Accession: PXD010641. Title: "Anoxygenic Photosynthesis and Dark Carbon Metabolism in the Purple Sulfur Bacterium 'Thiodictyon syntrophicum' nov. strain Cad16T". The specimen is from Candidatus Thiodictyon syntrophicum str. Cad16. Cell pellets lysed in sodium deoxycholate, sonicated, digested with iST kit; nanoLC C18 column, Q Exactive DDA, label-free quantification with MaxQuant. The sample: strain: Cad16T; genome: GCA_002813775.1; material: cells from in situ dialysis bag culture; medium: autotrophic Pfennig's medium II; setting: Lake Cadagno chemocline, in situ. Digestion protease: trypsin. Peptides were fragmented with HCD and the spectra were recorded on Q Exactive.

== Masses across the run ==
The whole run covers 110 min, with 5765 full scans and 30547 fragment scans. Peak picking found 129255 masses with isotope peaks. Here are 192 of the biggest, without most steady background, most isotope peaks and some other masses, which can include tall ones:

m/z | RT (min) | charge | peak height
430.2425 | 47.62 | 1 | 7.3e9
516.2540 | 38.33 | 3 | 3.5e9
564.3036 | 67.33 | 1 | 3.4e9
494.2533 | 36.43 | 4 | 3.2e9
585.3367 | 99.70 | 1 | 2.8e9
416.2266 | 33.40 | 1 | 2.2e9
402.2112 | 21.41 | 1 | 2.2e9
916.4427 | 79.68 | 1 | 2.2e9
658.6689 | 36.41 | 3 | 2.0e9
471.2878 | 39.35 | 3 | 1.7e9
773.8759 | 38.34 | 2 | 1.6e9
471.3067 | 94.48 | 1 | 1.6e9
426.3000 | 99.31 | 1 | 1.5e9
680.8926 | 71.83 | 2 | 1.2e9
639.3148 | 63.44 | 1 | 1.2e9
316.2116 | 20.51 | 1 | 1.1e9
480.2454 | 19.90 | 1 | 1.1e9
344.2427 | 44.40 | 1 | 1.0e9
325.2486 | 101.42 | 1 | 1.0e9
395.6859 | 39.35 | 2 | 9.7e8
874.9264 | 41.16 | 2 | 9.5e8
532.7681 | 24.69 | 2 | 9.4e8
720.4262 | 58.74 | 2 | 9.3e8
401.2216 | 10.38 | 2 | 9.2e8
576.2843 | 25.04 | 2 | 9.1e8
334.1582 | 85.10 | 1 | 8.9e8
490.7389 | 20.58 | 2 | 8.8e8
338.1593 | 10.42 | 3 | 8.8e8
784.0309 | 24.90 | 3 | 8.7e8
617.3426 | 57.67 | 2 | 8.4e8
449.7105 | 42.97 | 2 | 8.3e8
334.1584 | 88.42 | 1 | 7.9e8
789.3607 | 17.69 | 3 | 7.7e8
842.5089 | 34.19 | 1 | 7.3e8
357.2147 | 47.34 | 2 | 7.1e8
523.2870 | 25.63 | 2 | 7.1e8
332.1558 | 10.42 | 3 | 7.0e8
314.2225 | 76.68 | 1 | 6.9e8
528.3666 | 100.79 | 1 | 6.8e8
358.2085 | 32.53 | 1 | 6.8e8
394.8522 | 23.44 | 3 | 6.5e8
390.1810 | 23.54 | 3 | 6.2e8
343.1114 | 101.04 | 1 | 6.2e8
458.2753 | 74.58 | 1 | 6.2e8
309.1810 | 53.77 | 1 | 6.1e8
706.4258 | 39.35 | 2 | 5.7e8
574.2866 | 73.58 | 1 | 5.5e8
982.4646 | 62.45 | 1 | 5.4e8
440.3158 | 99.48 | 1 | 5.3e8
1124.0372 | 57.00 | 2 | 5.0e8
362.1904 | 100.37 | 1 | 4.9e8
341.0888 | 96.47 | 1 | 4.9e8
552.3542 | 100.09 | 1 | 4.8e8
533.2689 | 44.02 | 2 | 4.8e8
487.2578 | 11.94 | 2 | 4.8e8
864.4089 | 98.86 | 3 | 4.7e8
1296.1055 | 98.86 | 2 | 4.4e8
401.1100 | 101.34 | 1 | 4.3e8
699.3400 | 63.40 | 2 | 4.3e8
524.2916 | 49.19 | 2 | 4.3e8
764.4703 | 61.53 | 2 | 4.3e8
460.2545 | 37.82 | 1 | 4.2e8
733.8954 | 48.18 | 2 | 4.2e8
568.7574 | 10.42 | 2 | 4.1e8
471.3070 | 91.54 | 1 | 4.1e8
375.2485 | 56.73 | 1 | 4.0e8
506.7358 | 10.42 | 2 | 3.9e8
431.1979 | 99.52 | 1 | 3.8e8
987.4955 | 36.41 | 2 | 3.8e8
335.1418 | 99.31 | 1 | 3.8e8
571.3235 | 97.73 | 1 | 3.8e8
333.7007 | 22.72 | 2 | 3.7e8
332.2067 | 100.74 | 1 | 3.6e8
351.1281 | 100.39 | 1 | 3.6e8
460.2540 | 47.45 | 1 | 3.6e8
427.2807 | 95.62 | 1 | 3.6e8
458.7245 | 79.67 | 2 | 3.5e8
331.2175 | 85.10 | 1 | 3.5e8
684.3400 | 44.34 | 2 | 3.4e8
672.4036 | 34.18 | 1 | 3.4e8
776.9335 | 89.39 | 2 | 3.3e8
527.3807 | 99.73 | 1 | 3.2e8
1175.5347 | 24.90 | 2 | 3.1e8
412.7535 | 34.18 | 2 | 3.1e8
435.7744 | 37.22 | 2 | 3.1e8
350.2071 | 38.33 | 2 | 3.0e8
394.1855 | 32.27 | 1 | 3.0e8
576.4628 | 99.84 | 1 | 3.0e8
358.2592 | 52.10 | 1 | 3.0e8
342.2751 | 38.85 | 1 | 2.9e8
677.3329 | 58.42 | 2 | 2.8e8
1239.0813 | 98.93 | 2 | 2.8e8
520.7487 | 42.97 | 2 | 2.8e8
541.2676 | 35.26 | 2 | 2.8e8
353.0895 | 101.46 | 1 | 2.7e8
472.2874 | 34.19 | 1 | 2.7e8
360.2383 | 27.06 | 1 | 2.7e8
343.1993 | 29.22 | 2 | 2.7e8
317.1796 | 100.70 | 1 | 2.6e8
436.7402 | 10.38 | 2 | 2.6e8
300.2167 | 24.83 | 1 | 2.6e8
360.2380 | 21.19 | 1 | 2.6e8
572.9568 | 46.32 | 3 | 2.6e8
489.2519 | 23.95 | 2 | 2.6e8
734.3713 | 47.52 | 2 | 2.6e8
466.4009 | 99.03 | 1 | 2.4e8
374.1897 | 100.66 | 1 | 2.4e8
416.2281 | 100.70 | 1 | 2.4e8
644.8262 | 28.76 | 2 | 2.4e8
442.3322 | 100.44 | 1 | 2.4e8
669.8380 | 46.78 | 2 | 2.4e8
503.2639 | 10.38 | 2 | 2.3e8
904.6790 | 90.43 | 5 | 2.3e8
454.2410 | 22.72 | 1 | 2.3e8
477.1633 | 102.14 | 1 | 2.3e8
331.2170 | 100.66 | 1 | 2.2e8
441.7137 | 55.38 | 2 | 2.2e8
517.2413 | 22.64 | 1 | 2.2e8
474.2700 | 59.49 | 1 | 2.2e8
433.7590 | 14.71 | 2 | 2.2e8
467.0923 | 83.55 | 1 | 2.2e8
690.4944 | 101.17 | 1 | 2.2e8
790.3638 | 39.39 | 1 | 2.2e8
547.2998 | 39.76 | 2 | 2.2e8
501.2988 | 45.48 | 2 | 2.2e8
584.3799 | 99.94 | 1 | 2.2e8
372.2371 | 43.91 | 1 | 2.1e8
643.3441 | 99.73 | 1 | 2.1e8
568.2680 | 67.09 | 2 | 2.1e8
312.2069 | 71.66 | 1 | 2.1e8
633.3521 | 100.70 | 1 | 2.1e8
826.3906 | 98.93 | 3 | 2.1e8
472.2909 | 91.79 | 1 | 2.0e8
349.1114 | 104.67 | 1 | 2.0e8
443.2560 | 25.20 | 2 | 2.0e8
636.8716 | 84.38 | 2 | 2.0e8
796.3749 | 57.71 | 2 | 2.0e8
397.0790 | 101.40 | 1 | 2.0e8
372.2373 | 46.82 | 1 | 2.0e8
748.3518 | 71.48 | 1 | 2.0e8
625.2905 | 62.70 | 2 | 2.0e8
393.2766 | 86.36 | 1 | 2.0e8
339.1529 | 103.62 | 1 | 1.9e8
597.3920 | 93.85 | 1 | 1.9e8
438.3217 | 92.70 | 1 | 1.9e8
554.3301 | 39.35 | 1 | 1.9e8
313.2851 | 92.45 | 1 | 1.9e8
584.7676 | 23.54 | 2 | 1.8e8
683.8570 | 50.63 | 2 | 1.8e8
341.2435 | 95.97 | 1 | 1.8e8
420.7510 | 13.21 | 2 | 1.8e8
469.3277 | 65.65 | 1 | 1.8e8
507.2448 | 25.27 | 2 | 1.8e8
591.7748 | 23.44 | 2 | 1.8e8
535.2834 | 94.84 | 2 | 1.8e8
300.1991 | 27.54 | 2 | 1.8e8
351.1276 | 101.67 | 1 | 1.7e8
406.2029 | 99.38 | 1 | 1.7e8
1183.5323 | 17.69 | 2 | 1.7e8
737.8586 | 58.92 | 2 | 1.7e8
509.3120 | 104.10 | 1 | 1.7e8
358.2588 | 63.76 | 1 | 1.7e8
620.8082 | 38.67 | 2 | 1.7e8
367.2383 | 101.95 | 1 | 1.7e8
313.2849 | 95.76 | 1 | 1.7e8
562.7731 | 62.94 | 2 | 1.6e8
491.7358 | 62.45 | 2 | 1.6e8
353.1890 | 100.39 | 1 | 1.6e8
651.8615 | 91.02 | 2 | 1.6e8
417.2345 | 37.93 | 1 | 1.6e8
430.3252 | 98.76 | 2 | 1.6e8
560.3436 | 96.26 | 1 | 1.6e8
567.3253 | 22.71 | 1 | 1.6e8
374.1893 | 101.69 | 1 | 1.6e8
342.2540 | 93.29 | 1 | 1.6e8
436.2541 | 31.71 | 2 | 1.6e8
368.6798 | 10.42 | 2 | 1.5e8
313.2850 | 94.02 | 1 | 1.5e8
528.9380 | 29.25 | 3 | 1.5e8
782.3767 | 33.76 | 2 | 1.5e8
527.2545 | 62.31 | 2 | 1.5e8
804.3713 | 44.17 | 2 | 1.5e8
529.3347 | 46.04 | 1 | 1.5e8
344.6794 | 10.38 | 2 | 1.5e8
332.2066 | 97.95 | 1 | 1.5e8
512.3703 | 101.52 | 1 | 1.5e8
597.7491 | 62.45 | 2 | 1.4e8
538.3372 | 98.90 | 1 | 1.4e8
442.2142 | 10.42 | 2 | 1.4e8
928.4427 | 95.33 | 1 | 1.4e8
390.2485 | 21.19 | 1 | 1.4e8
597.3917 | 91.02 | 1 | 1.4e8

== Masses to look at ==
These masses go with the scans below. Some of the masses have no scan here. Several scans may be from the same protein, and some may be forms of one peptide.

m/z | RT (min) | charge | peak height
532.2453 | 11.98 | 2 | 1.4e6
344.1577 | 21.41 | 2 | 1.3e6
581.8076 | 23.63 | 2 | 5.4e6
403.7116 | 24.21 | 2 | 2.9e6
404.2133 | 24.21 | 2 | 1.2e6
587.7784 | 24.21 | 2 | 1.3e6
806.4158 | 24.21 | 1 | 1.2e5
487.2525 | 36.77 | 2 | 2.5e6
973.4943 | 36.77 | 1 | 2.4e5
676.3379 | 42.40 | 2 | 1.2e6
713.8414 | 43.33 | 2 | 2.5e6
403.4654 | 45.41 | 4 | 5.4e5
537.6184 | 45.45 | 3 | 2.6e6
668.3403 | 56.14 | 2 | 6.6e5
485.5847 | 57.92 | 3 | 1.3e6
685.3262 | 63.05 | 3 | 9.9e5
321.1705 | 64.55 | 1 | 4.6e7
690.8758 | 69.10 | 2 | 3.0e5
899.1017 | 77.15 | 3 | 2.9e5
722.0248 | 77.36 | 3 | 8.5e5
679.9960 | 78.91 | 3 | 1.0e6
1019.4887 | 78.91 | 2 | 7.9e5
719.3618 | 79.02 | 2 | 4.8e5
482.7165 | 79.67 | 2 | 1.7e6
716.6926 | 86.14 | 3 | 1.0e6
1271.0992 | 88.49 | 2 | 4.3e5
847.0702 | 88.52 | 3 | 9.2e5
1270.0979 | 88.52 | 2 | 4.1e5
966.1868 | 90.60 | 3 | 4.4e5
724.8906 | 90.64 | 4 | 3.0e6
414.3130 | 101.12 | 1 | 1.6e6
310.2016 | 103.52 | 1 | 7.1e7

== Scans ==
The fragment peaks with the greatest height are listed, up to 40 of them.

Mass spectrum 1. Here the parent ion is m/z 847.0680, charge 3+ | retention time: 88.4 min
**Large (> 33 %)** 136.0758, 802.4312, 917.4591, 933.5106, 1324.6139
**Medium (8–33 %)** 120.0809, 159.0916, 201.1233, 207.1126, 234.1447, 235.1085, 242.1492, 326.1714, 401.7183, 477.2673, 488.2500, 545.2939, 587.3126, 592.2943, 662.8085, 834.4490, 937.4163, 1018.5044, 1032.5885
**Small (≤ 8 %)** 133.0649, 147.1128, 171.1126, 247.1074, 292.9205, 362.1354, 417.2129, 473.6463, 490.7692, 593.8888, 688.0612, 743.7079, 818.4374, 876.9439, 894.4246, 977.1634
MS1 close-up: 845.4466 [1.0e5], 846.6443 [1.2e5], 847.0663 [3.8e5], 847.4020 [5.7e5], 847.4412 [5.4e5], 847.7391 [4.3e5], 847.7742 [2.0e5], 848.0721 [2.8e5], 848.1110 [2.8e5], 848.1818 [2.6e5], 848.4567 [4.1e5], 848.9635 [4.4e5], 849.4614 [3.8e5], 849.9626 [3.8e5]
Labelled peaks: y1 (147.1128); y2 (234.1447); y5 (477.2673); y6 (592.2943); y8 (802.4312); y8++ (401.7183); y9 (917.4591); y10 (1018.5044); b2 (171.1126); b3 (242.1492); b5-H2O (488.2500); b6-H2O (587.3126); int(TV) (201.1233); int(AY-CO) (207.1126); int(AY) (235.1085); int(DPI) (326.1714); immonium F (120.0809); immonium Y (136.0758)
ID: LGAYTVAYADDFAYTDPIDGSVSK (confidence 0.90)
Source protein: phosphoglucomutase (alpha-D-glucose-1,6-bisphosphate-dependent) (THSYN_06570, A0A2K8U4Y8, Candidatus Thiodictyon)

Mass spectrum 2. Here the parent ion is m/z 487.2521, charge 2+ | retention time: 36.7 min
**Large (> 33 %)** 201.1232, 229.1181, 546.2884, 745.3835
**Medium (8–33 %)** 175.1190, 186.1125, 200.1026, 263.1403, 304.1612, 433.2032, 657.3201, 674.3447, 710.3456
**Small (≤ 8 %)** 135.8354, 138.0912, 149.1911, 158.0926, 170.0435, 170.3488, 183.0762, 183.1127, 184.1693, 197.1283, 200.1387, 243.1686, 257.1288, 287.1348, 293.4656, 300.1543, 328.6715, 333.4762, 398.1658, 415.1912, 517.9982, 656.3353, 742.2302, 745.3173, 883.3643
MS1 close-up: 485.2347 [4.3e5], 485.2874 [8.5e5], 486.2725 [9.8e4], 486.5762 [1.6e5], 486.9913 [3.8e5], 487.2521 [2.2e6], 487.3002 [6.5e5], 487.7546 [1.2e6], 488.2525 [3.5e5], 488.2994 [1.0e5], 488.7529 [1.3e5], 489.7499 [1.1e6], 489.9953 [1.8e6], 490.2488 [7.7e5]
Labelled peaks: y1 (175.1190); y2 (304.1612); y3 (433.2032); y4 (546.2884); y5 (674.3447); y6 (745.3835); b2 (229.1181); b3 (300.1543); y1-NH3 (158.0926); y2-NH3 (287.1348); y3-H2O (415.1912); y5-H2O (656.3353); y5-NH3 (657.3201); y5-H2O++ (328.6715); a2 (201.1232); int(AQ) (200.1026)
ID: DLAQIEER (confidence 0.99)
Source protein: phosphoglucomutase (alpha-D-glucose-1,6-bisphosphate-dependent) (THSYN_06570, A0A2K8U4Y8, Candidatus Thiodictyon)

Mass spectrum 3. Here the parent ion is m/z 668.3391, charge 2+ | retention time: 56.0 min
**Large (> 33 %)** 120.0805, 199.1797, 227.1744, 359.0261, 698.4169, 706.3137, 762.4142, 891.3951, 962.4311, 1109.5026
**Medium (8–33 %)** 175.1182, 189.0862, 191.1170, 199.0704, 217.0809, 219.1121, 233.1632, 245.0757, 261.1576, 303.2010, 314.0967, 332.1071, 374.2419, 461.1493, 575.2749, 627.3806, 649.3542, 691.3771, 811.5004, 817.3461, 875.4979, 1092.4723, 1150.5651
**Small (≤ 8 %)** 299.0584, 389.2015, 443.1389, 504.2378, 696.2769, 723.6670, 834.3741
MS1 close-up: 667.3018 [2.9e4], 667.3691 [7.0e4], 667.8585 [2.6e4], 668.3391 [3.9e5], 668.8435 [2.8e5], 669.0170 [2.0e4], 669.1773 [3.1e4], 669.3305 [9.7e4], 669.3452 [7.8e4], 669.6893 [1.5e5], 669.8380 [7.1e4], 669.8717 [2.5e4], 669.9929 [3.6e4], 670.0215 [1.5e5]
Labelled peaks: y1 (175.1182); y4 (504.2378); y5 (575.2749); y6 (706.3137); y7 (834.3741); y8 (891.3951); y9 (962.4311); y10 (1109.5026); b2 (227.1744); b3 (374.2419); y7-NH3 (817.3461); y10-NH3 (1092.4723); a2 (199.1797); int(FA-CO) (191.1170); int(FA) (219.1121); int(IF-CO) (233.1632); int(IF) (261.1576); immonium F (120.0805)
ID: LIFAGQMAEAER (confidence 0.99)
Source protein: Decarboxylase (THSYN_07325, A0A2K8U5C4, Candidatus Thiodictyon)

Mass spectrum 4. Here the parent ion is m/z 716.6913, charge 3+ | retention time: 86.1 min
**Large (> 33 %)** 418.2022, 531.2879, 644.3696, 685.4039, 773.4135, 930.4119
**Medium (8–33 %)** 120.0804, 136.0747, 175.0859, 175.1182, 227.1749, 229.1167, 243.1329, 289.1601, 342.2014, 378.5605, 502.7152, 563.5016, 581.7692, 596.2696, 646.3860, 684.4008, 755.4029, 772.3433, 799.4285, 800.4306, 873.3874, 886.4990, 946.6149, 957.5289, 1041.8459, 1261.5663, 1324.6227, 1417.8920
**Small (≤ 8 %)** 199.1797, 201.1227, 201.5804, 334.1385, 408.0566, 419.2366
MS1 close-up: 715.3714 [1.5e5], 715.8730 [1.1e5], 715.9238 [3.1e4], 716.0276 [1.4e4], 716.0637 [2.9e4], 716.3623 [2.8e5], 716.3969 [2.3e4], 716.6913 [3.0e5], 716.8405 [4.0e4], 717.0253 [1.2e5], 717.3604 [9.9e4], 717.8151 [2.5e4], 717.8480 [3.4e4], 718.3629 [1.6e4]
Labelled peaks: y1 (175.1182); y2 (289.1601); y3 (418.2022); y4 (531.2879); y5 (644.3696); y6 (773.4135); y7 (886.4990); y8 (957.5289); b3 (334.1385); b7 (772.3433); b8 (873.3874); b9 (930.4119); b12 (1261.5663); y6-H2O (755.4029); int(IL-CO) (199.1797); int(VT) (201.1227); int(IL) (227.1749); int(IE) (243.1329); immonium F (120.0804); immonium Y (136.0747)
ID: FDAMHAVTGPYAIEILENR selected as M+1 (confidence 0.99)
Source protein: phosphoglucomutase (alpha-D-glucose-1,6-bisphosphate-dependent) (THSYN_06570, A0A2K8U4Y8, Candidatus Thiodictyon)

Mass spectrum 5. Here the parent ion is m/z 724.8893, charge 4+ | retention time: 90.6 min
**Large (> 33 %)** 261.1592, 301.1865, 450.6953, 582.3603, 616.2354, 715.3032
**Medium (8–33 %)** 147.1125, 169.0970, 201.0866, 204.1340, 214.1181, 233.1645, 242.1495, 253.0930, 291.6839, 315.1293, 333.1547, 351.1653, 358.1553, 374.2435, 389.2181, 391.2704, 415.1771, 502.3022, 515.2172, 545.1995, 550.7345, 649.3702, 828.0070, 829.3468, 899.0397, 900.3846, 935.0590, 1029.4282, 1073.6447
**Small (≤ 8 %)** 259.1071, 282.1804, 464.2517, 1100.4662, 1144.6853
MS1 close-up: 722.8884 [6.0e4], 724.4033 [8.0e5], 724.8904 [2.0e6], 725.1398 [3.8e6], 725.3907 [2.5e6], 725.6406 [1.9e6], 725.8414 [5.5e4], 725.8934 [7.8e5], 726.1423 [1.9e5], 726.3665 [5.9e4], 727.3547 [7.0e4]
Labelled peaks: y1 (147.1125); y2 (204.1340); y3 (301.1865); y6 (582.3603); y6++ (291.6839); y16++ (828.0070); y18++ (899.0397); b2 (253.0930); b4 (545.1995); b5 (616.2354); b6 (715.3032); b6++ (358.1553); b7 (829.3468); b7++ (415.1771); b8 (900.3846); b8++ (450.6953); b9 (1029.4282); b9++ (515.2172); b10 (1100.4662); b10++ (550.7345); int(PA) (169.0970); int(EA) (201.0866); int(VN) (214.1181); int(AGL) (242.1495); int(LPA) (282.1804); int(NAE) (315.1293)
ID: HDYEAVNAEAAAGLVNHLNVLLPALPGK (confidence 0.90)
Source protein: phosphoglucomutase (alpha-D-glucose-1,6-bisphosphate-dependent) (THSYN_06570, A0A2K8U4Y8, Candidatus Thiodictyon)

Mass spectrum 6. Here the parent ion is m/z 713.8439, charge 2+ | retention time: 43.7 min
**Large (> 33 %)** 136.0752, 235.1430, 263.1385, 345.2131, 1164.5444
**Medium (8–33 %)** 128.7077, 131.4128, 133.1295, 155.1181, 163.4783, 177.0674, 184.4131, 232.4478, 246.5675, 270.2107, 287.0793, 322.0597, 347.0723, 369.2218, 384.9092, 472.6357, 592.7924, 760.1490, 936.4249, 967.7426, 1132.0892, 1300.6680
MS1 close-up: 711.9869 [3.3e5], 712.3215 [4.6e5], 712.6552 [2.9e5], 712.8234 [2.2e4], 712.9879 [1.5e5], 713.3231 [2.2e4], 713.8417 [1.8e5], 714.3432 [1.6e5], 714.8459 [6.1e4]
Labelled peaks: y3 (345.2131); y8 (936.4249); y10 (1164.5444); b2 (263.1385); a2 (235.1430); immonium Y (136.0752)
ID: VYVESYEPDPTK (confidence 0.90)
Source protein: phosphoglucomutase (alpha-D-glucose-1,6-bisphosphate-dependent) (THSYN_06570, A0A2K8U4Y8, Candidatus Thiodictyon)

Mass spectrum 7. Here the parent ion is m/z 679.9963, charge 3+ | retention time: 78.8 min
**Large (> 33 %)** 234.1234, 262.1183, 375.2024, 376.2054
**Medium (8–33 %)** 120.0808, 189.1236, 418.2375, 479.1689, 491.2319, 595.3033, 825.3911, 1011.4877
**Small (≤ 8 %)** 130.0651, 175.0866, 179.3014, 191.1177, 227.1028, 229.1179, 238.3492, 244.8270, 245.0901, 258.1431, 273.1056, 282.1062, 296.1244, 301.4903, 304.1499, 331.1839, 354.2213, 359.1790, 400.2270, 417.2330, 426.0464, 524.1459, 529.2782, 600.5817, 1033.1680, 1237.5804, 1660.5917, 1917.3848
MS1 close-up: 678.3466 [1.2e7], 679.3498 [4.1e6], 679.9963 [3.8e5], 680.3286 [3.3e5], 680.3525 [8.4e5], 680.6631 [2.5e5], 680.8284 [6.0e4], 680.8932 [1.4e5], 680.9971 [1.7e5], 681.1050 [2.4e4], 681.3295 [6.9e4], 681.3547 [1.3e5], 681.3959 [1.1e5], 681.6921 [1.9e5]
Labelled peaks: y5 (595.3033); y7 (825.3911); y9 (1011.4877); y11 (1237.5804); b2 (262.1183); y3-NH3 (376.2054); b2-NH3 (245.0901); a2 (234.1234); int(PE) (227.1028); int(VAS) (258.1431); immonium F (120.0808)
ID: FNVASGGPAPESVTEAMFAR (confidence 0.90)
Source protein: phosphoglucomutase (alpha-D-glucose-1,6-bisphosphate-dependent) (THSYN_06570, A0A2K8U4Y8, Candidatus Thiodictyon)

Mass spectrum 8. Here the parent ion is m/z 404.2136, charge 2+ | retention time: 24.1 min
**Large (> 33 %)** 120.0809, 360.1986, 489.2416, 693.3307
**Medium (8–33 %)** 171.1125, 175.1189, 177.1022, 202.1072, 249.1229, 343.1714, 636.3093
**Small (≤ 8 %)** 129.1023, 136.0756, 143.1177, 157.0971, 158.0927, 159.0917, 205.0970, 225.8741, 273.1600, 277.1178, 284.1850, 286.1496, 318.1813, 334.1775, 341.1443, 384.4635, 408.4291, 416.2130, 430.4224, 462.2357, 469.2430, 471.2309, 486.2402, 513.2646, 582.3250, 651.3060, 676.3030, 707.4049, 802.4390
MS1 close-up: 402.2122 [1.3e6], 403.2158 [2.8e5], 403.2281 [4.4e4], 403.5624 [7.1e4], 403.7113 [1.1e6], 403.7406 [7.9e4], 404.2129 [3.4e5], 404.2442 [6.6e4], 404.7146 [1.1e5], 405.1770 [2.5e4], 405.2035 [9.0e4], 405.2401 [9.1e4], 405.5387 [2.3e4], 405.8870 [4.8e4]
Labelled peaks: y1 (175.1189); y4 (360.1986); y5 (489.2416); y6 (636.3093); y7 (693.3307); b2 (171.1125); b3 (318.1813); y1-NH3 (158.0927); y3-NH3 (286.1496); y4-NH3 (343.1714); y5-H2O (471.2309); y7-NH3 (676.3030); a2 (143.1177); int(GF-CO) (177.1022); int(GF) (205.0970); int(FE-CO) (249.1229); int(FE) (277.1178); immonium F (120.0809)
ID: IGFEGGAR selected as M+1 (confidence 0.99)
Source protein: phosphoglucomutase (alpha-D-glucose-1,6-bisphosphate-dependent) (THSYN_06570, A0A2K8U4Y8, Candidatus Thiodictyon)

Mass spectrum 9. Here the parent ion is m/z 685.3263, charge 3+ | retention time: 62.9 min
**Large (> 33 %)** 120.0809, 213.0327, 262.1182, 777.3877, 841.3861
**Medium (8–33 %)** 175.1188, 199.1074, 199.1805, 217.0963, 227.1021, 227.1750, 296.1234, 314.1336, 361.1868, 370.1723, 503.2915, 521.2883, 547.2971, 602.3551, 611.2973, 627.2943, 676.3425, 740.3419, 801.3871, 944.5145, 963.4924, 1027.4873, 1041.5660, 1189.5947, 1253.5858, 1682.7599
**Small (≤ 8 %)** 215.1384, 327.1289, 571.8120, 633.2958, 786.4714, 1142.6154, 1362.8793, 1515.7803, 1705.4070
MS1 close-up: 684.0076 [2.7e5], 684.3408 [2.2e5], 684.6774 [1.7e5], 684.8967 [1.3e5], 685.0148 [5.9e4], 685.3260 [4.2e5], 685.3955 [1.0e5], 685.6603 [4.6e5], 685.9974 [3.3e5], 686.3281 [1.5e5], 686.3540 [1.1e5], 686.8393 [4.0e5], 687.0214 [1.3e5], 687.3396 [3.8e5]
Relative to scan 7, this peptide measures about 15.99 Da heavier. Recurring here: that scan's b2. Shifted by that mass: that scan's y5 to 611.2973, y7 to 841.3861, y11 to 1253.5858.
Labelled peaks: y1 (175.1188); y5 (611.2973); y6 (740.3419); y7 (841.3861); y11 (1253.5858); y11++ (627.2943); b2 (262.1182); b3 (361.1868); b7 (633.2958); b9 (801.3871); b11 (1027.4873); y5-CH4SO (547.2971); y6-CH4SO (676.3425); y7-CH4SO (777.3877); y9-CH4SO (963.4924); int(PES-H2O) (296.1234); int(PES) (314.1336); immonium F (120.0809)
ID: FNVASGGPAPESVTEAM(+15.99)FAR (confidence 0.90)
Source protein: phosphoglucomutase (alpha-D-glucose-1,6-bisphosphate-dependent) (THSYN_06570, A0A2K8U4Y8, Candidatus Thiodictyon)
Likely co-fragmented peptide: IITPGGDLVLQSR/2 at m/z 684.90, with b2 (227.1750); y4 (503.2915); y9 (944.5145); y10 (1041.5660); y11 (1142.6154)

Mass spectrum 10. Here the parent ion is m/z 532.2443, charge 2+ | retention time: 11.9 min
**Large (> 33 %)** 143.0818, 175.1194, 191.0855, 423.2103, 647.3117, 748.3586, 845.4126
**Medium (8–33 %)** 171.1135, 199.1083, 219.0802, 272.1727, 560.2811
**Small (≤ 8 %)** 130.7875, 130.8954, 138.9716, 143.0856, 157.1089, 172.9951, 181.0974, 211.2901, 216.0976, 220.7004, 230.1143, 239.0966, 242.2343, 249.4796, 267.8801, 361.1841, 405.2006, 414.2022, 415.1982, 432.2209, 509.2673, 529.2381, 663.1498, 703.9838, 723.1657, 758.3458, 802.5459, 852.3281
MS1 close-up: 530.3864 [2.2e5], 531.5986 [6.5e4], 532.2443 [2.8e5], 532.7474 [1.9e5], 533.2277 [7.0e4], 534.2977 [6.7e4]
Labelled peaks: y1 (175.1194); y3 (361.1841); y4 (432.2209); y5 (560.2811); y6 (647.3117); y7 (748.3586); y8 (845.4126); y8++ (423.2103); b2 (219.0802); y1-H2O (157.1089); y4-NH3 (415.1982); a2 (191.0855); int(AA) (143.0818); int(PT-CO) (171.1135); int(PT-H2O) (181.0974); int(PT) (199.1083); int(SQ) (216.0976); int(PTSQ) (414.2022)
ID: SMPTSQAADR (confidence 0.99)
Source protein: phosphoglucomutase (alpha-D-glucose-1,6-bisphosphate-dependent) (THSYN_06570, A0A2K8U4Y8, Candidatus Thiodictyon)

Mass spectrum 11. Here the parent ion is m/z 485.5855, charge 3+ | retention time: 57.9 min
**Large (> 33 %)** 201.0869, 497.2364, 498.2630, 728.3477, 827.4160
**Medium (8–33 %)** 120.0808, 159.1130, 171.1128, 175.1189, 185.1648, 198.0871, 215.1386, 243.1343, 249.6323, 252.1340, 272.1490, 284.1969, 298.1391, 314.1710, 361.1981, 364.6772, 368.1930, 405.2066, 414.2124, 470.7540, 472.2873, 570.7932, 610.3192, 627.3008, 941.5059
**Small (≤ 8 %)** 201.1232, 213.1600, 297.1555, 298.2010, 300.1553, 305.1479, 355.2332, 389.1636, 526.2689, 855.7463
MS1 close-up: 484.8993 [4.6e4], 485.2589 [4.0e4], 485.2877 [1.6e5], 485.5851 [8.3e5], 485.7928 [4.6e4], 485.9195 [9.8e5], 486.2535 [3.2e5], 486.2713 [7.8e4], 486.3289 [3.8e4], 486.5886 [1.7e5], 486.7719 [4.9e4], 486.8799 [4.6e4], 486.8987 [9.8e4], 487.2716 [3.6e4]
Labelled peaks: y1 (175.1189); y2 (361.1981); y3++ (249.6323); y4 (627.3008); y5 (728.3477); y5++ (364.6772); y6 (827.4160); y6++ (414.2124); y7++ (470.7540); y9++ (570.7932); y4-H2O++ (305.1479); y6-H2O++ (405.2066); y8-H2O++ (526.2689); b2-H2O (198.0871); b3-H2O (297.1555); b3-NH3 (298.1391); b4-H2O (368.1930); b5-H2O (497.2364); b6-H2O (610.3192); int(VA) (171.1128); int(IV-CO) (185.1648); int(AE) (201.0869); int(VT) (201.1232); int(IV) (213.1600); int(EI-CO) (215.1386); int(EI) (243.1343); int(VAE) (300.1553); int(AEI) (314.1710)
ID: QSVAEIVTEHWR (confidence 0.99)
Source protein: phosphoglucomutase (alpha-D-glucose-1,6-bisphosphate-dependent) (THSYN_06570, A0A2K8U4Y8, Candidatus Thiodictyon)

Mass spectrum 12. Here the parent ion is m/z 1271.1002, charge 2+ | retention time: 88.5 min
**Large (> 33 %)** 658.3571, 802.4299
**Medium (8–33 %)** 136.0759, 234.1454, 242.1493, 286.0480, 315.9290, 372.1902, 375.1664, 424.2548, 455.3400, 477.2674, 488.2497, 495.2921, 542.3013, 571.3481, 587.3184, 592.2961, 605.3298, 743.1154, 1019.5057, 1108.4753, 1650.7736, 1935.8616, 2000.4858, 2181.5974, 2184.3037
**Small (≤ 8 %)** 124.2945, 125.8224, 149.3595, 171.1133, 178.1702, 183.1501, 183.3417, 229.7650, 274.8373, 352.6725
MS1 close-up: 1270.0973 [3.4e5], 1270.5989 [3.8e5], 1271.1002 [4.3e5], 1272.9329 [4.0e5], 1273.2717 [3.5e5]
Labelled peaks: y2 (234.1454); y5 (477.2674); y6 (592.2961); y8 (802.4299); b2 (171.1133); b3 (242.1493); b6 (605.3298); b5-H2O (488.2497); b6-H2O (587.3184); b7-H2O (658.3571); immonium Y (136.0759)
ID: LGAYTVAYADDFAYTDPIDGSVSK selected as M+2 (confidence 0.90)
Source protein: phosphoglucomutase (alpha-D-glucose-1,6-bisphosphate-dependent) (THSYN_06570, A0A2K8U4Y8, Candidatus Thiodictyon)

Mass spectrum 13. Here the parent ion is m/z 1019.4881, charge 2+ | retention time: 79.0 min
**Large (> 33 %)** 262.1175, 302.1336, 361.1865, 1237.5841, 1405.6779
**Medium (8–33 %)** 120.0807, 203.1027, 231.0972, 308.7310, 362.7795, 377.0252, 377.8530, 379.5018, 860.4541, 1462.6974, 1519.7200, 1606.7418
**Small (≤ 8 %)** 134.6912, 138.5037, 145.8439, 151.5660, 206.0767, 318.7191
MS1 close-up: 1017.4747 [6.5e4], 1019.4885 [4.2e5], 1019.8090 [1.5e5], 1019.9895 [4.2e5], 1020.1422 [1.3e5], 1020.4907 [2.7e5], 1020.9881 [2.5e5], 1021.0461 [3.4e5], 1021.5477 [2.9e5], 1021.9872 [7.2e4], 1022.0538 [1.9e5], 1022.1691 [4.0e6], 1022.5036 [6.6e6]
Compared with scan 9, the neutral mass is about 16.00 Da lighter. The peaks in common include scan 9's b2 and b3. Shifted by that mass: scan 9's y11 to 1237.5841.
Labelled peaks: y11 (1237.5841); y13 (1405.6779); y14 (1462.6974); y15 (1519.7200); y16 (1606.7418); b2 (262.1175); b3 (361.1865); int(TE-CO) (203.1027); int(TE) (231.0972); int(TEA) (302.1336); immonium F (120.0807)
ID: FNVASGGPAPESVTEAMFAR (confidence 0.90)
Source protein: phosphoglucomutase (alpha-D-glucose-1,6-bisphosphate-dependent) (THSYN_06570, A0A2K8U4Y8, Candidatus Thiodictyon)

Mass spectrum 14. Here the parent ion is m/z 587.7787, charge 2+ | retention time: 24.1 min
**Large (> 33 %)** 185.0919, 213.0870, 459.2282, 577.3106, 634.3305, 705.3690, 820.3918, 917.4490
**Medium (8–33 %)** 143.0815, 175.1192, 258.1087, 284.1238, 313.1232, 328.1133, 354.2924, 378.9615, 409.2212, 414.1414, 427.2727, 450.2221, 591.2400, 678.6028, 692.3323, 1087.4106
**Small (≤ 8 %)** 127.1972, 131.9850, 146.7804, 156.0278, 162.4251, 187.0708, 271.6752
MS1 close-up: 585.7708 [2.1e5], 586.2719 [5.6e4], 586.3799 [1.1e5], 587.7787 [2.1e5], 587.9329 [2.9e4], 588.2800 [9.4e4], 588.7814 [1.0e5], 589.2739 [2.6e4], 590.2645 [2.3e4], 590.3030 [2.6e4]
Labelled peaks: y1 (175.1192); y3 (409.2212); y5 (577.3106); y6 (634.3305); y7 (705.3690); y8 (820.3918); y9 (917.4490); y9++ (459.2282); b2 (143.0815); b3 (258.1087); y9-H2O++ (450.2221); int(DP-CO) (185.0919); int(AD) (187.0708); int(DP) (213.0870); int(ADP) (284.1238); int(DPD) (328.1133)
ID: AADPDAGPAAYR (confidence 0.99)
Source protein: Decarboxylase (THSYN_07325, A0A2K8U5C4, Candidatus Thiodictyon)

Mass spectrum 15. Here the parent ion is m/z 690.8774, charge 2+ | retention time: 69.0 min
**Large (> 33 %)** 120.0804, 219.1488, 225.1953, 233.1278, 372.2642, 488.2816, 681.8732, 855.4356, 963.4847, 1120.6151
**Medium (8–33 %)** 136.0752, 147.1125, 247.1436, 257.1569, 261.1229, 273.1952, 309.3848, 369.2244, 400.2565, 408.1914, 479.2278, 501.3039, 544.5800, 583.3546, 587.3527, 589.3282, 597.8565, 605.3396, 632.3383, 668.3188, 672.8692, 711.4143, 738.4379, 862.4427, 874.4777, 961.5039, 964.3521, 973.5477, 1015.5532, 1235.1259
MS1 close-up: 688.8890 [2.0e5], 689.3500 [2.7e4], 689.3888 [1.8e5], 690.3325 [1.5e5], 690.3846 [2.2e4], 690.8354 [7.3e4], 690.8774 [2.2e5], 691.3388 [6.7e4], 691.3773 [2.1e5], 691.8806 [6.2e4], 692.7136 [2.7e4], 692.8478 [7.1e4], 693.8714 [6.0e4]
Labelled peaks: y3 (369.2244); y5 (583.3546); y6 (711.4143); y7 (874.4777); y8 (973.5477); y9 (1120.6151); b2 (261.1229); b3 (408.1914); a2 (233.1278); immonium F (120.0804); immonium Y (136.0752)
ID: PYFVYQITPPR (confidence 0.90)
Source protein: Decarboxylase (THSYN_07325, A0A2K8U5C4, Candidatus Thiodictyon)

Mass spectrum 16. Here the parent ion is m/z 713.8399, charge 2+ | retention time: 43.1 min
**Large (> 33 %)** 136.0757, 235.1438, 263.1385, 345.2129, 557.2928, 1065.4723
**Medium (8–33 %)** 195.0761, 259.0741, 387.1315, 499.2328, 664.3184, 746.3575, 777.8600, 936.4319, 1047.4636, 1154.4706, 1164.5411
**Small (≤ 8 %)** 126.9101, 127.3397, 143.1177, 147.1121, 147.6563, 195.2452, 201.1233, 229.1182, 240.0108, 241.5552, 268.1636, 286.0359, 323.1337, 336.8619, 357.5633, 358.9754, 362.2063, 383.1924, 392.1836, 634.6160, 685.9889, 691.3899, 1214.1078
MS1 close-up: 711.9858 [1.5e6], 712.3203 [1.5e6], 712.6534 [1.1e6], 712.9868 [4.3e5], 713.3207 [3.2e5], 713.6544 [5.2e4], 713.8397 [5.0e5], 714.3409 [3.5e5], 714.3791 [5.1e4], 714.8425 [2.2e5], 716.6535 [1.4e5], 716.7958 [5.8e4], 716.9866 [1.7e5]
The same precursor as scan 6. The peaks in common include scan 6's b2, y3, y8 and y10.
Labelled peaks: y1 (147.1121); y3 (345.2129); y5 (557.2928); y8 (936.4319); y9 (1065.4723); y10 (1164.5411); b2 (263.1385); b3 (362.2063); y9-H2O (1047.4636); a2 (235.1438); int(VE-CO) (201.1233); int(VE) (229.1182); int(YVE) (392.1836); immonium Y (136.0757)
ID: VYVESYEPDPTK (confidence 0.99)
Source protein: phosphoglucomutase (alpha-D-glucose-1,6-bisphosphate-dependent) (THSYN_06570, A0A2K8U4Y8, Candidatus Thiodictyon)

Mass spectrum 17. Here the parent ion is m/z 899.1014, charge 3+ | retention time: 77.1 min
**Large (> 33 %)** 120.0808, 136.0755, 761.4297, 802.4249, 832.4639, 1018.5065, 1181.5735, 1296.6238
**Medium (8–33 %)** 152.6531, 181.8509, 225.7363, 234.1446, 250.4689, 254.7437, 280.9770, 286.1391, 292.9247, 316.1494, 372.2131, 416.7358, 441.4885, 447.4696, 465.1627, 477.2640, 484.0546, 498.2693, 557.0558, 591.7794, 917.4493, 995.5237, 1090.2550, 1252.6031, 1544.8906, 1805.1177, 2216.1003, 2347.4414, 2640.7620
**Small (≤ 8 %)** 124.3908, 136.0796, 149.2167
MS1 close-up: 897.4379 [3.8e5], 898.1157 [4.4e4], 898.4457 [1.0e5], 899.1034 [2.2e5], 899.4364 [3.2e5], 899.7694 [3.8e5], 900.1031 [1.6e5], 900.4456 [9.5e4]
Against scan 1, this peptide measures about 156.10 Da heavier. The peaks in common include that scan's y2, y5, y8, y9 and y10.
Labelled peaks: y2 (234.1446); y5 (477.2640); y8 (802.4249); y9 (917.4493); y10 (1018.5065); y12 (1252.6031); b7 (761.4297); b8 (832.4639); b8++ (416.7358); b9 (995.5237); b9++ (498.2693); b11 (1181.5735); b12 (1296.6238); b7-H2O++ (372.2131); int(IDG) (286.1391); int(YADD) (465.1627); immonium F (120.0808); immonium Y (136.0755)
ID: RLGAYTVAYADDFAYTDPIDGSVSK (confidence 0.90)
Source protein: phosphoglucomutase (alpha-D-glucose-1,6-bisphosphate-dependent) (THSYN_06570, A0A2K8U4Y8, Candidatus Thiodictyon)

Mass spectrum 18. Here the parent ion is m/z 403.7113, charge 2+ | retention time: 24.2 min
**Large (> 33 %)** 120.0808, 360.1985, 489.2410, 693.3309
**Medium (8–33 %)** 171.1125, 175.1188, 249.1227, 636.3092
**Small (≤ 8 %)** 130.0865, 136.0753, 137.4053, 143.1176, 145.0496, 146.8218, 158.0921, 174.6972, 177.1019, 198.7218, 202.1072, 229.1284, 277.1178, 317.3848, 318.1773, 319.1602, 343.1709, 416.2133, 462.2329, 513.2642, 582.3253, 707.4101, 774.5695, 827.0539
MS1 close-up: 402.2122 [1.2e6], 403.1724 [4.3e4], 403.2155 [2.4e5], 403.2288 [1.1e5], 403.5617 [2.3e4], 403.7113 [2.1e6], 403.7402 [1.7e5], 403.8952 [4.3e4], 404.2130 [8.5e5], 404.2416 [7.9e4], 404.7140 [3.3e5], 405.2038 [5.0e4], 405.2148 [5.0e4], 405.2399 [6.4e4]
Labelled peaks: y1 (175.1188); y4 (360.1985); y5 (489.2410); y6 (636.3092); y7 (693.3309); b2 (171.1125); b3 (318.1773); y1-NH3 (158.0921); y2-NH3 (229.1284); y4-NH3 (343.1709); a2 (143.1176); int(FE-CO) (249.1227); int(FE) (277.1178); immonium F (120.0808)
ID: IGFEGGAR (confidence 0.99)
Source protein: phosphoglucomutase (alpha-D-glucose-1,6-bisphosphate-dependent) (THSYN_06570, A0A2K8U4Y8, Candidatus Thiodictyon)

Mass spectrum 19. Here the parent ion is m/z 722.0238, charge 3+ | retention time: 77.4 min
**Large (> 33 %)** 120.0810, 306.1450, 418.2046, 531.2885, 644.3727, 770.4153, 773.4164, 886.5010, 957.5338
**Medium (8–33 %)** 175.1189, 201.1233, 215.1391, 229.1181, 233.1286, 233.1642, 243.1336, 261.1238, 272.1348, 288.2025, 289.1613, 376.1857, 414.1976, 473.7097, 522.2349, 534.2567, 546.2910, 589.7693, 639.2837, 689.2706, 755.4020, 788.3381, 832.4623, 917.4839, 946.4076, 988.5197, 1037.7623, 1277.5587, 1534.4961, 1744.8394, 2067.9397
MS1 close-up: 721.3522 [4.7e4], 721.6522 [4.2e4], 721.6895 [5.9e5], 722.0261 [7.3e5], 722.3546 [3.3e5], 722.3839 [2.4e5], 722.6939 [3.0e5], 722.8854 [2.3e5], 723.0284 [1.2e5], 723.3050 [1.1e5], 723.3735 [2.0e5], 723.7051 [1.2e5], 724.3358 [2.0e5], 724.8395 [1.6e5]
Labelled peaks: y1 (175.1189); y2 (289.1613); y3 (418.2046); y4 (531.2885); y5 (644.3727); y6 (773.4164); y7 (886.5010); y8 (957.5338); b6 (689.2706); b7 (788.3381); b9 (946.4076); b9++ (473.7097); b10++ (522.2349); b12 (1277.5587); b12++ (639.2837); y2-NH3 (272.1348); y6-H2O (755.4020); a3 (306.1450); int(VT) (201.1233); int(IE-CO) (215.1391); int(PY-CO) (233.1286); int(IE) (243.1336); int(PY) (261.1238); immonium F (120.0810)
ID: FDAM(+15.99)HAVTGPYAIEILENR selected as M+1 (confidence 0.98)
Source protein: phosphoglucomutase (alpha-D-glucose-1,6-bisphosphate-dependent) (THSYN_06570, A0A2K8U4Y8, Candidatus Thiodictyon)

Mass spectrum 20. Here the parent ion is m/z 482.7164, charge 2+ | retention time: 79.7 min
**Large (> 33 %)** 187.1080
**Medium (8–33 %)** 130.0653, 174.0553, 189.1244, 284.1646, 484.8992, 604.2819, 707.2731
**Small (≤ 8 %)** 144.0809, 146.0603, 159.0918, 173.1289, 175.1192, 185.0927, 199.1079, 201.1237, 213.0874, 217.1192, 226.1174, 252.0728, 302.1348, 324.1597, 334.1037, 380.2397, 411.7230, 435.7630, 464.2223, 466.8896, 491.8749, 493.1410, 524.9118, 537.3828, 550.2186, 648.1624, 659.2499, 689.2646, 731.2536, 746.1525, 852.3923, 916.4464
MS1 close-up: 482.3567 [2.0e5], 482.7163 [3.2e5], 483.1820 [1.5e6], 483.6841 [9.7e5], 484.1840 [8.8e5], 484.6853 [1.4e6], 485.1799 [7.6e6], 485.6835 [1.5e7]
Labelled peaks: nothing assigned
ID: not identified

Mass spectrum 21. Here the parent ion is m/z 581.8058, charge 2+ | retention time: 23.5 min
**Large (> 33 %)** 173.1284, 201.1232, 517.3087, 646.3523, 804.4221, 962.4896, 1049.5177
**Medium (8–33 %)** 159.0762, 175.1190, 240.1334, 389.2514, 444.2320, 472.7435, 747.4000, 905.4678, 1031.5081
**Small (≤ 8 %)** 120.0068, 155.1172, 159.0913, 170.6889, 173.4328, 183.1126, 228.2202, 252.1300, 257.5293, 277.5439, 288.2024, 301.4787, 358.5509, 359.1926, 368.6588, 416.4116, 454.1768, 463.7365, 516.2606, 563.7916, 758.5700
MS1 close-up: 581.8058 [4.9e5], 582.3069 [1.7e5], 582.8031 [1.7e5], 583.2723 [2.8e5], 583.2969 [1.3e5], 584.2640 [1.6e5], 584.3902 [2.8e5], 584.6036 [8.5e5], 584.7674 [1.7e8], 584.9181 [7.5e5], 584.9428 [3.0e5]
Labelled peaks: y1 (175.1190); y2 (288.2024); y3 (389.2514); y5 (517.3087); y6 (646.3523); y7 (747.4000); y8 (804.4221); y9 (905.4678); y10 (962.4896); y11 (1049.5177); b2 (201.1232); b4 (359.1926); y9-H2O++ (444.2320); y10-H2O++ (472.7435); y11-H2O (1031.5081); y11-H2O++ (516.2606); b2-H2O (183.1126); b3-H2O (240.1334); a2 (173.1284); int(GT) (159.0762)
ID: LSGTGTEGATLR (confidence 0.99)
Source protein: phosphoglucomutase (alpha-D-glucose-1,6-bisphosphate-dependent) (THSYN_06570, A0A2K8U4Y8, Candidatus Thiodictyon)

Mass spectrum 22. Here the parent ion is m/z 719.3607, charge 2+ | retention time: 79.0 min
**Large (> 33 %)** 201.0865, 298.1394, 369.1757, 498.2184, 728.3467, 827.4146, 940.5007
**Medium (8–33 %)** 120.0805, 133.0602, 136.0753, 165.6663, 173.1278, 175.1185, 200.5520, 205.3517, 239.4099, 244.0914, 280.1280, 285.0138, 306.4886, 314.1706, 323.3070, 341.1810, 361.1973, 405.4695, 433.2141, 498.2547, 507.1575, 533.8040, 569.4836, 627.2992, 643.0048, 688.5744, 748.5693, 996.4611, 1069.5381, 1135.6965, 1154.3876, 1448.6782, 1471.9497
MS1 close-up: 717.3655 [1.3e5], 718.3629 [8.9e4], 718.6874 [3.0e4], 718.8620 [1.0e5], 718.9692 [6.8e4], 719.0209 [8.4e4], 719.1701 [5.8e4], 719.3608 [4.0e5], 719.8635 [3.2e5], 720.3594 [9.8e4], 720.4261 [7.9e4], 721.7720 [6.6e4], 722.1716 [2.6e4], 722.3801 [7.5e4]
Relative to scan 11, this peptide measures about 17.03 Da lighter. The peaks in common include that scan's y1, y2, y4, y5 and y6.
Labelled peaks: y1 (175.1185); y2 (361.1973); y3 (498.2547); y4 (627.2992); y5 (728.3467); y6 (827.4146); y7 (940.5007); y8 (1069.5381); b3 (298.1394); b4 (369.1757); b5 (498.2184); b3-H2O (280.1280); a4 (341.1810); int(AE) (201.0865); int(AEI) (314.1706)
ID: (-17.03)-QSVAEIVTEHWR (confidence 0.99)
Source protein: phosphoglucomutase (alpha-D-glucose-1,6-bisphosphate-dependent) (THSYN_06570, A0A2K8U4Y8, Candidatus Thiodictyon)

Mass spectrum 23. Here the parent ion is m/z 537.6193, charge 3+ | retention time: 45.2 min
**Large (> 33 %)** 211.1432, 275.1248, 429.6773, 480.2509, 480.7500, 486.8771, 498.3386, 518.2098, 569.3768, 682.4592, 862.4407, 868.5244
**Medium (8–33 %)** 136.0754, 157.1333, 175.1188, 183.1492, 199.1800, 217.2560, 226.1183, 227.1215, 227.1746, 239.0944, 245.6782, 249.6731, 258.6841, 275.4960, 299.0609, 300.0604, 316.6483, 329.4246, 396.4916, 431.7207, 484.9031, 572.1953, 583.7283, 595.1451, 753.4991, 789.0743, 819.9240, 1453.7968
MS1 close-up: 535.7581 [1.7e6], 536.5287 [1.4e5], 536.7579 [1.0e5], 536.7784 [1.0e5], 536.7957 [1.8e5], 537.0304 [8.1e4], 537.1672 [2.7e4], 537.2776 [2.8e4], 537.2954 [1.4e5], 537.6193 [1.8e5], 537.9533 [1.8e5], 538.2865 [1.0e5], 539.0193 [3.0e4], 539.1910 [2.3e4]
Labelled peaks: y1 (175.1188); y4 (498.3386); y4++ (249.6731); y5 (569.3768); y6 (682.4592); y7 (753.4991); y8 (868.5244); b2 (275.1248); b4 (518.2098); b7++ (429.6773); int(PL-CO) (183.1492); int(LI-CO) (199.1800); int(PL) (211.1432); int(PQ) (226.1183); int(LI) (227.1746)
ID: HHQDPQDALAPLIR (confidence 0.99)
Source protein: phosphoglucomutase (alpha-D-glucose-1,6-bisphosphate-dependent) (THSYN_06570, A0A2K8U4Y8, Candidatus Thiodictyon)

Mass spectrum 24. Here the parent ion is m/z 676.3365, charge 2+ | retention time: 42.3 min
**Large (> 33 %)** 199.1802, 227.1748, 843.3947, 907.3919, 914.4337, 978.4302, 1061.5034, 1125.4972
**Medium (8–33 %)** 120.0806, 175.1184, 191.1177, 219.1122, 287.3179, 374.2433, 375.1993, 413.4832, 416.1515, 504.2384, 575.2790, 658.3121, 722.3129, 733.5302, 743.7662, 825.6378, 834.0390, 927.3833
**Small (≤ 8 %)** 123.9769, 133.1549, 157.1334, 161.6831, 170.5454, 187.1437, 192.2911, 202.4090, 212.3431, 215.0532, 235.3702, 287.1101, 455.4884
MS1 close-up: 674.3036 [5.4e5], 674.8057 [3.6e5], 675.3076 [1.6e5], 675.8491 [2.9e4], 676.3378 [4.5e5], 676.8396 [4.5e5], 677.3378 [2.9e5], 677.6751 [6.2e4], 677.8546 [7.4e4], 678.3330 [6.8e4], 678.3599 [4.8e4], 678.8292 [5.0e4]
Relative to scan 3, the neutral mass is about 15.99 Da heavier. Shared peaks include that scan's b2, b3, y1, y4 and y5. Shifted by that mass: that scan's y6 to 722.3129, y8 to 907.3919, y9 to 978.4302, y10 to 1125.4972.
Labelled peaks: y1 (175.1184); y3 (375.1993); y4 (504.2384); y5 (575.2790); y6 (722.3129); y8 (907.3919); y9 (978.4302); y10 (1125.4972); b2 (227.1748); b3 (374.2433); y6-CH4SO (658.3121); y8-CH4SO (843.3947); y9-CH4SO (914.4337); y10-CH4SO (1061.5034); a2 (199.1802); int(FA-CO) (191.1177); int(FA) (219.1122); immonium F (120.0806)
ID: LIFAGQM(+15.99)AEAER (confidence 0.99)
Source protein: Decarboxylase (THSYN_07325, A0A2K8U5C4, Candidatus Thiodictyon)

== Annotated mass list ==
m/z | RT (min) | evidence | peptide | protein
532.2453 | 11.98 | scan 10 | SMPTSQAADR | phosphoglucomutase (alpha-D-glucose-1,6-bisphosphate-dependent) (A0A2K8U4Y8)
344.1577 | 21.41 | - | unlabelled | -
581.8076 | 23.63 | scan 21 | LSGTGTEGATLR | phosphoglucomutase (alpha-D-glucose-1,6-bisphosphate-dependent) (A0A2K8U4Y8)
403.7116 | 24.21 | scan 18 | IGFEGGAR | phosphoglucomutase (alpha-D-glucose-1,6-bisphosphate-dependent) (A0A2K8U4Y8)
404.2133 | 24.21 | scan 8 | IGFEGGAR selected as M+1 | phosphoglucomutase (alpha-D-glucose-1,6-bisphosphate-dependent) (A0A2K8U4Y8)
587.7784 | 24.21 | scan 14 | AADPDAGPAAYR | Decarboxylase (A0A2K8U5C4)
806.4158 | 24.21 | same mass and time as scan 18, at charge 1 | IGFEGGAR | phosphoglucomutase (alpha-D-glucose-1,6-bisphosphate-dependent) (A0A2K8U4Y8)
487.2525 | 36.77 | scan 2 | DLAQIEER | phosphoglucomutase (alpha-D-glucose-1,6-bisphosphate-dependent) (A0A2K8U4Y8)
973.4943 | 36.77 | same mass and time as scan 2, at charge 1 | DLAQIEER | phosphoglucomutase (alpha-D-glucose-1,6-bisphosphate-dependent) (A0A2K8U4Y8)
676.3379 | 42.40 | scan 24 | LIFAGQM(+15.99)AEAER | Decarboxylase (A0A2K8U5C4)
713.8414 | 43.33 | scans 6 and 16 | VYVESYEPDPTK | phosphoglucomutase (alpha-D-glucose-1,6-bisphosphate-dependent) (A0A2K8U4Y8)
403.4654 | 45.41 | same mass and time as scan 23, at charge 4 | HHQDPQDALAPLIR | phosphoglucomutase (alpha-D-glucose-1,6-bisphosphate-dependent) (A0A2K8U4Y8)
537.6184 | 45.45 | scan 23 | HHQDPQDALAPLIR | phosphoglucomutase (alpha-D-glucose-1,6-bisphosphate-dependent) (A0A2K8U4Y8)
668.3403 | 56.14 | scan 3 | LIFAGQMAEAER | Decarboxylase (A0A2K8U5C4)
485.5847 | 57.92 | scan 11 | QSVAEIVTEHWR | phosphoglucomutase (alpha-D-glucose-1,6-bisphosphate-dependent) (A0A2K8U4Y8)
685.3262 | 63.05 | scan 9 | FNVASGGPAPESVTEAM(+15.99)FAR | phosphoglucomutase (alpha-D-glucose-1,6-bisphosphate-dependent) (A0A2K8U4Y8)
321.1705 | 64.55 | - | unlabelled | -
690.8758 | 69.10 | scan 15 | PYFVYQITPPR | Decarboxylase (A0A2K8U5C4)
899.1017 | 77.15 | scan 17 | RLGAYTVAYADDFAYTDPIDGSVSK | phosphoglucomutase (alpha-D-glucose-1,6-bisphosphate-dependent) (A0A2K8U4Y8)
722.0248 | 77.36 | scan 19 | FDAM(+15.99)HAVTGPYAIEILENR selected as M+1 | phosphoglucomutase (alpha-D-glucose-1,6-bisphosphate-dependent) (A0A2K8U4Y8)
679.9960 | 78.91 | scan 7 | FNVASGGPAPESVTEAMFAR | phosphoglucomutase (alpha-D-glucose-1,6-bisphosphate-dependent) (A0A2K8U4Y8)
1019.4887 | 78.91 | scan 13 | FNVASGGPAPESVTEAMFAR | phosphoglucomutase (alpha-D-glucose-1,6-bisphosphate-dependent) (A0A2K8U4Y8)
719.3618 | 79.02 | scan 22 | (-17.03)-QSVAEIVTEHWR | phosphoglucomutase (alpha-D-glucose-1,6-bisphosphate-dependent) (A0A2K8U4Y8)
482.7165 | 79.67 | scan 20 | unlabelled | -
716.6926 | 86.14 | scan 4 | FDAMHAVTGPYAIEILENR selected as M+1 | phosphoglucomutase (alpha-D-glucose-1,6-bisphosphate-dependent) (A0A2K8U4Y8)
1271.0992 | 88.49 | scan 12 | LGAYTVAYADDFAYTDPIDGSVSK selected as M+2 | phosphoglucomutase (alpha-D-glucose-1,6-bisphosphate-dependent) (A0A2K8U4Y8)
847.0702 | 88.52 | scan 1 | LGAYTVAYADDFAYTDPIDGSVSK | phosphoglucomutase (alpha-D-glucose-1,6-bisphosphate-dependent) (A0A2K8U4Y8)
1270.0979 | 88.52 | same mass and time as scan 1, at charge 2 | LGAYTVAYADDFAYTDPIDGSVSK | phosphoglucomutase (alpha-D-glucose-1,6-bisphosphate-dependent) (A0A2K8U4Y8)
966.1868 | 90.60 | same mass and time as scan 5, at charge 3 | HDYEAVNAEAAAGLVNHLNVLLPALPGK | phosphoglucomutase (alpha-D-glucose-1,6-bisphosphate-dependent) (A0A2K8U4Y8)
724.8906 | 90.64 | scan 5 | HDYEAVNAEAAAGLVNHLNVLLPALPGK | phosphoglucomutase (alpha-D-glucose-1,6-bisphosphate-dependent) (A0A2K8U4Y8)
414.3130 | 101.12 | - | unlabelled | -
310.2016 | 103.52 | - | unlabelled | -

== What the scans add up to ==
- Scans 1, 2, 4, 5, 6, 7, 8, 9, 10, 11, 12, 13, 16, 17, 18, 19, 21, 22 and 23: 12 peptides of phosphoglucomutase (alpha-D-glucose-1,6-bisphosphate-dependent) (THSYN_06570, A0A2K8U4Y8, Candidatus Thiodictyon). These scans cover residues 127-146, 211-229, 322-331, 395-406, 416-468, 474-481, 486-523 and 527-534 of its 544 residues.
- Scans 3, 14, 15 and 24: 3 peptides of Decarboxylase (THSYN_07325, A0A2K8U5C4, Candidatus Thiodictyon). These scans cover residues 2-12 and 35-58 of its 72 residues.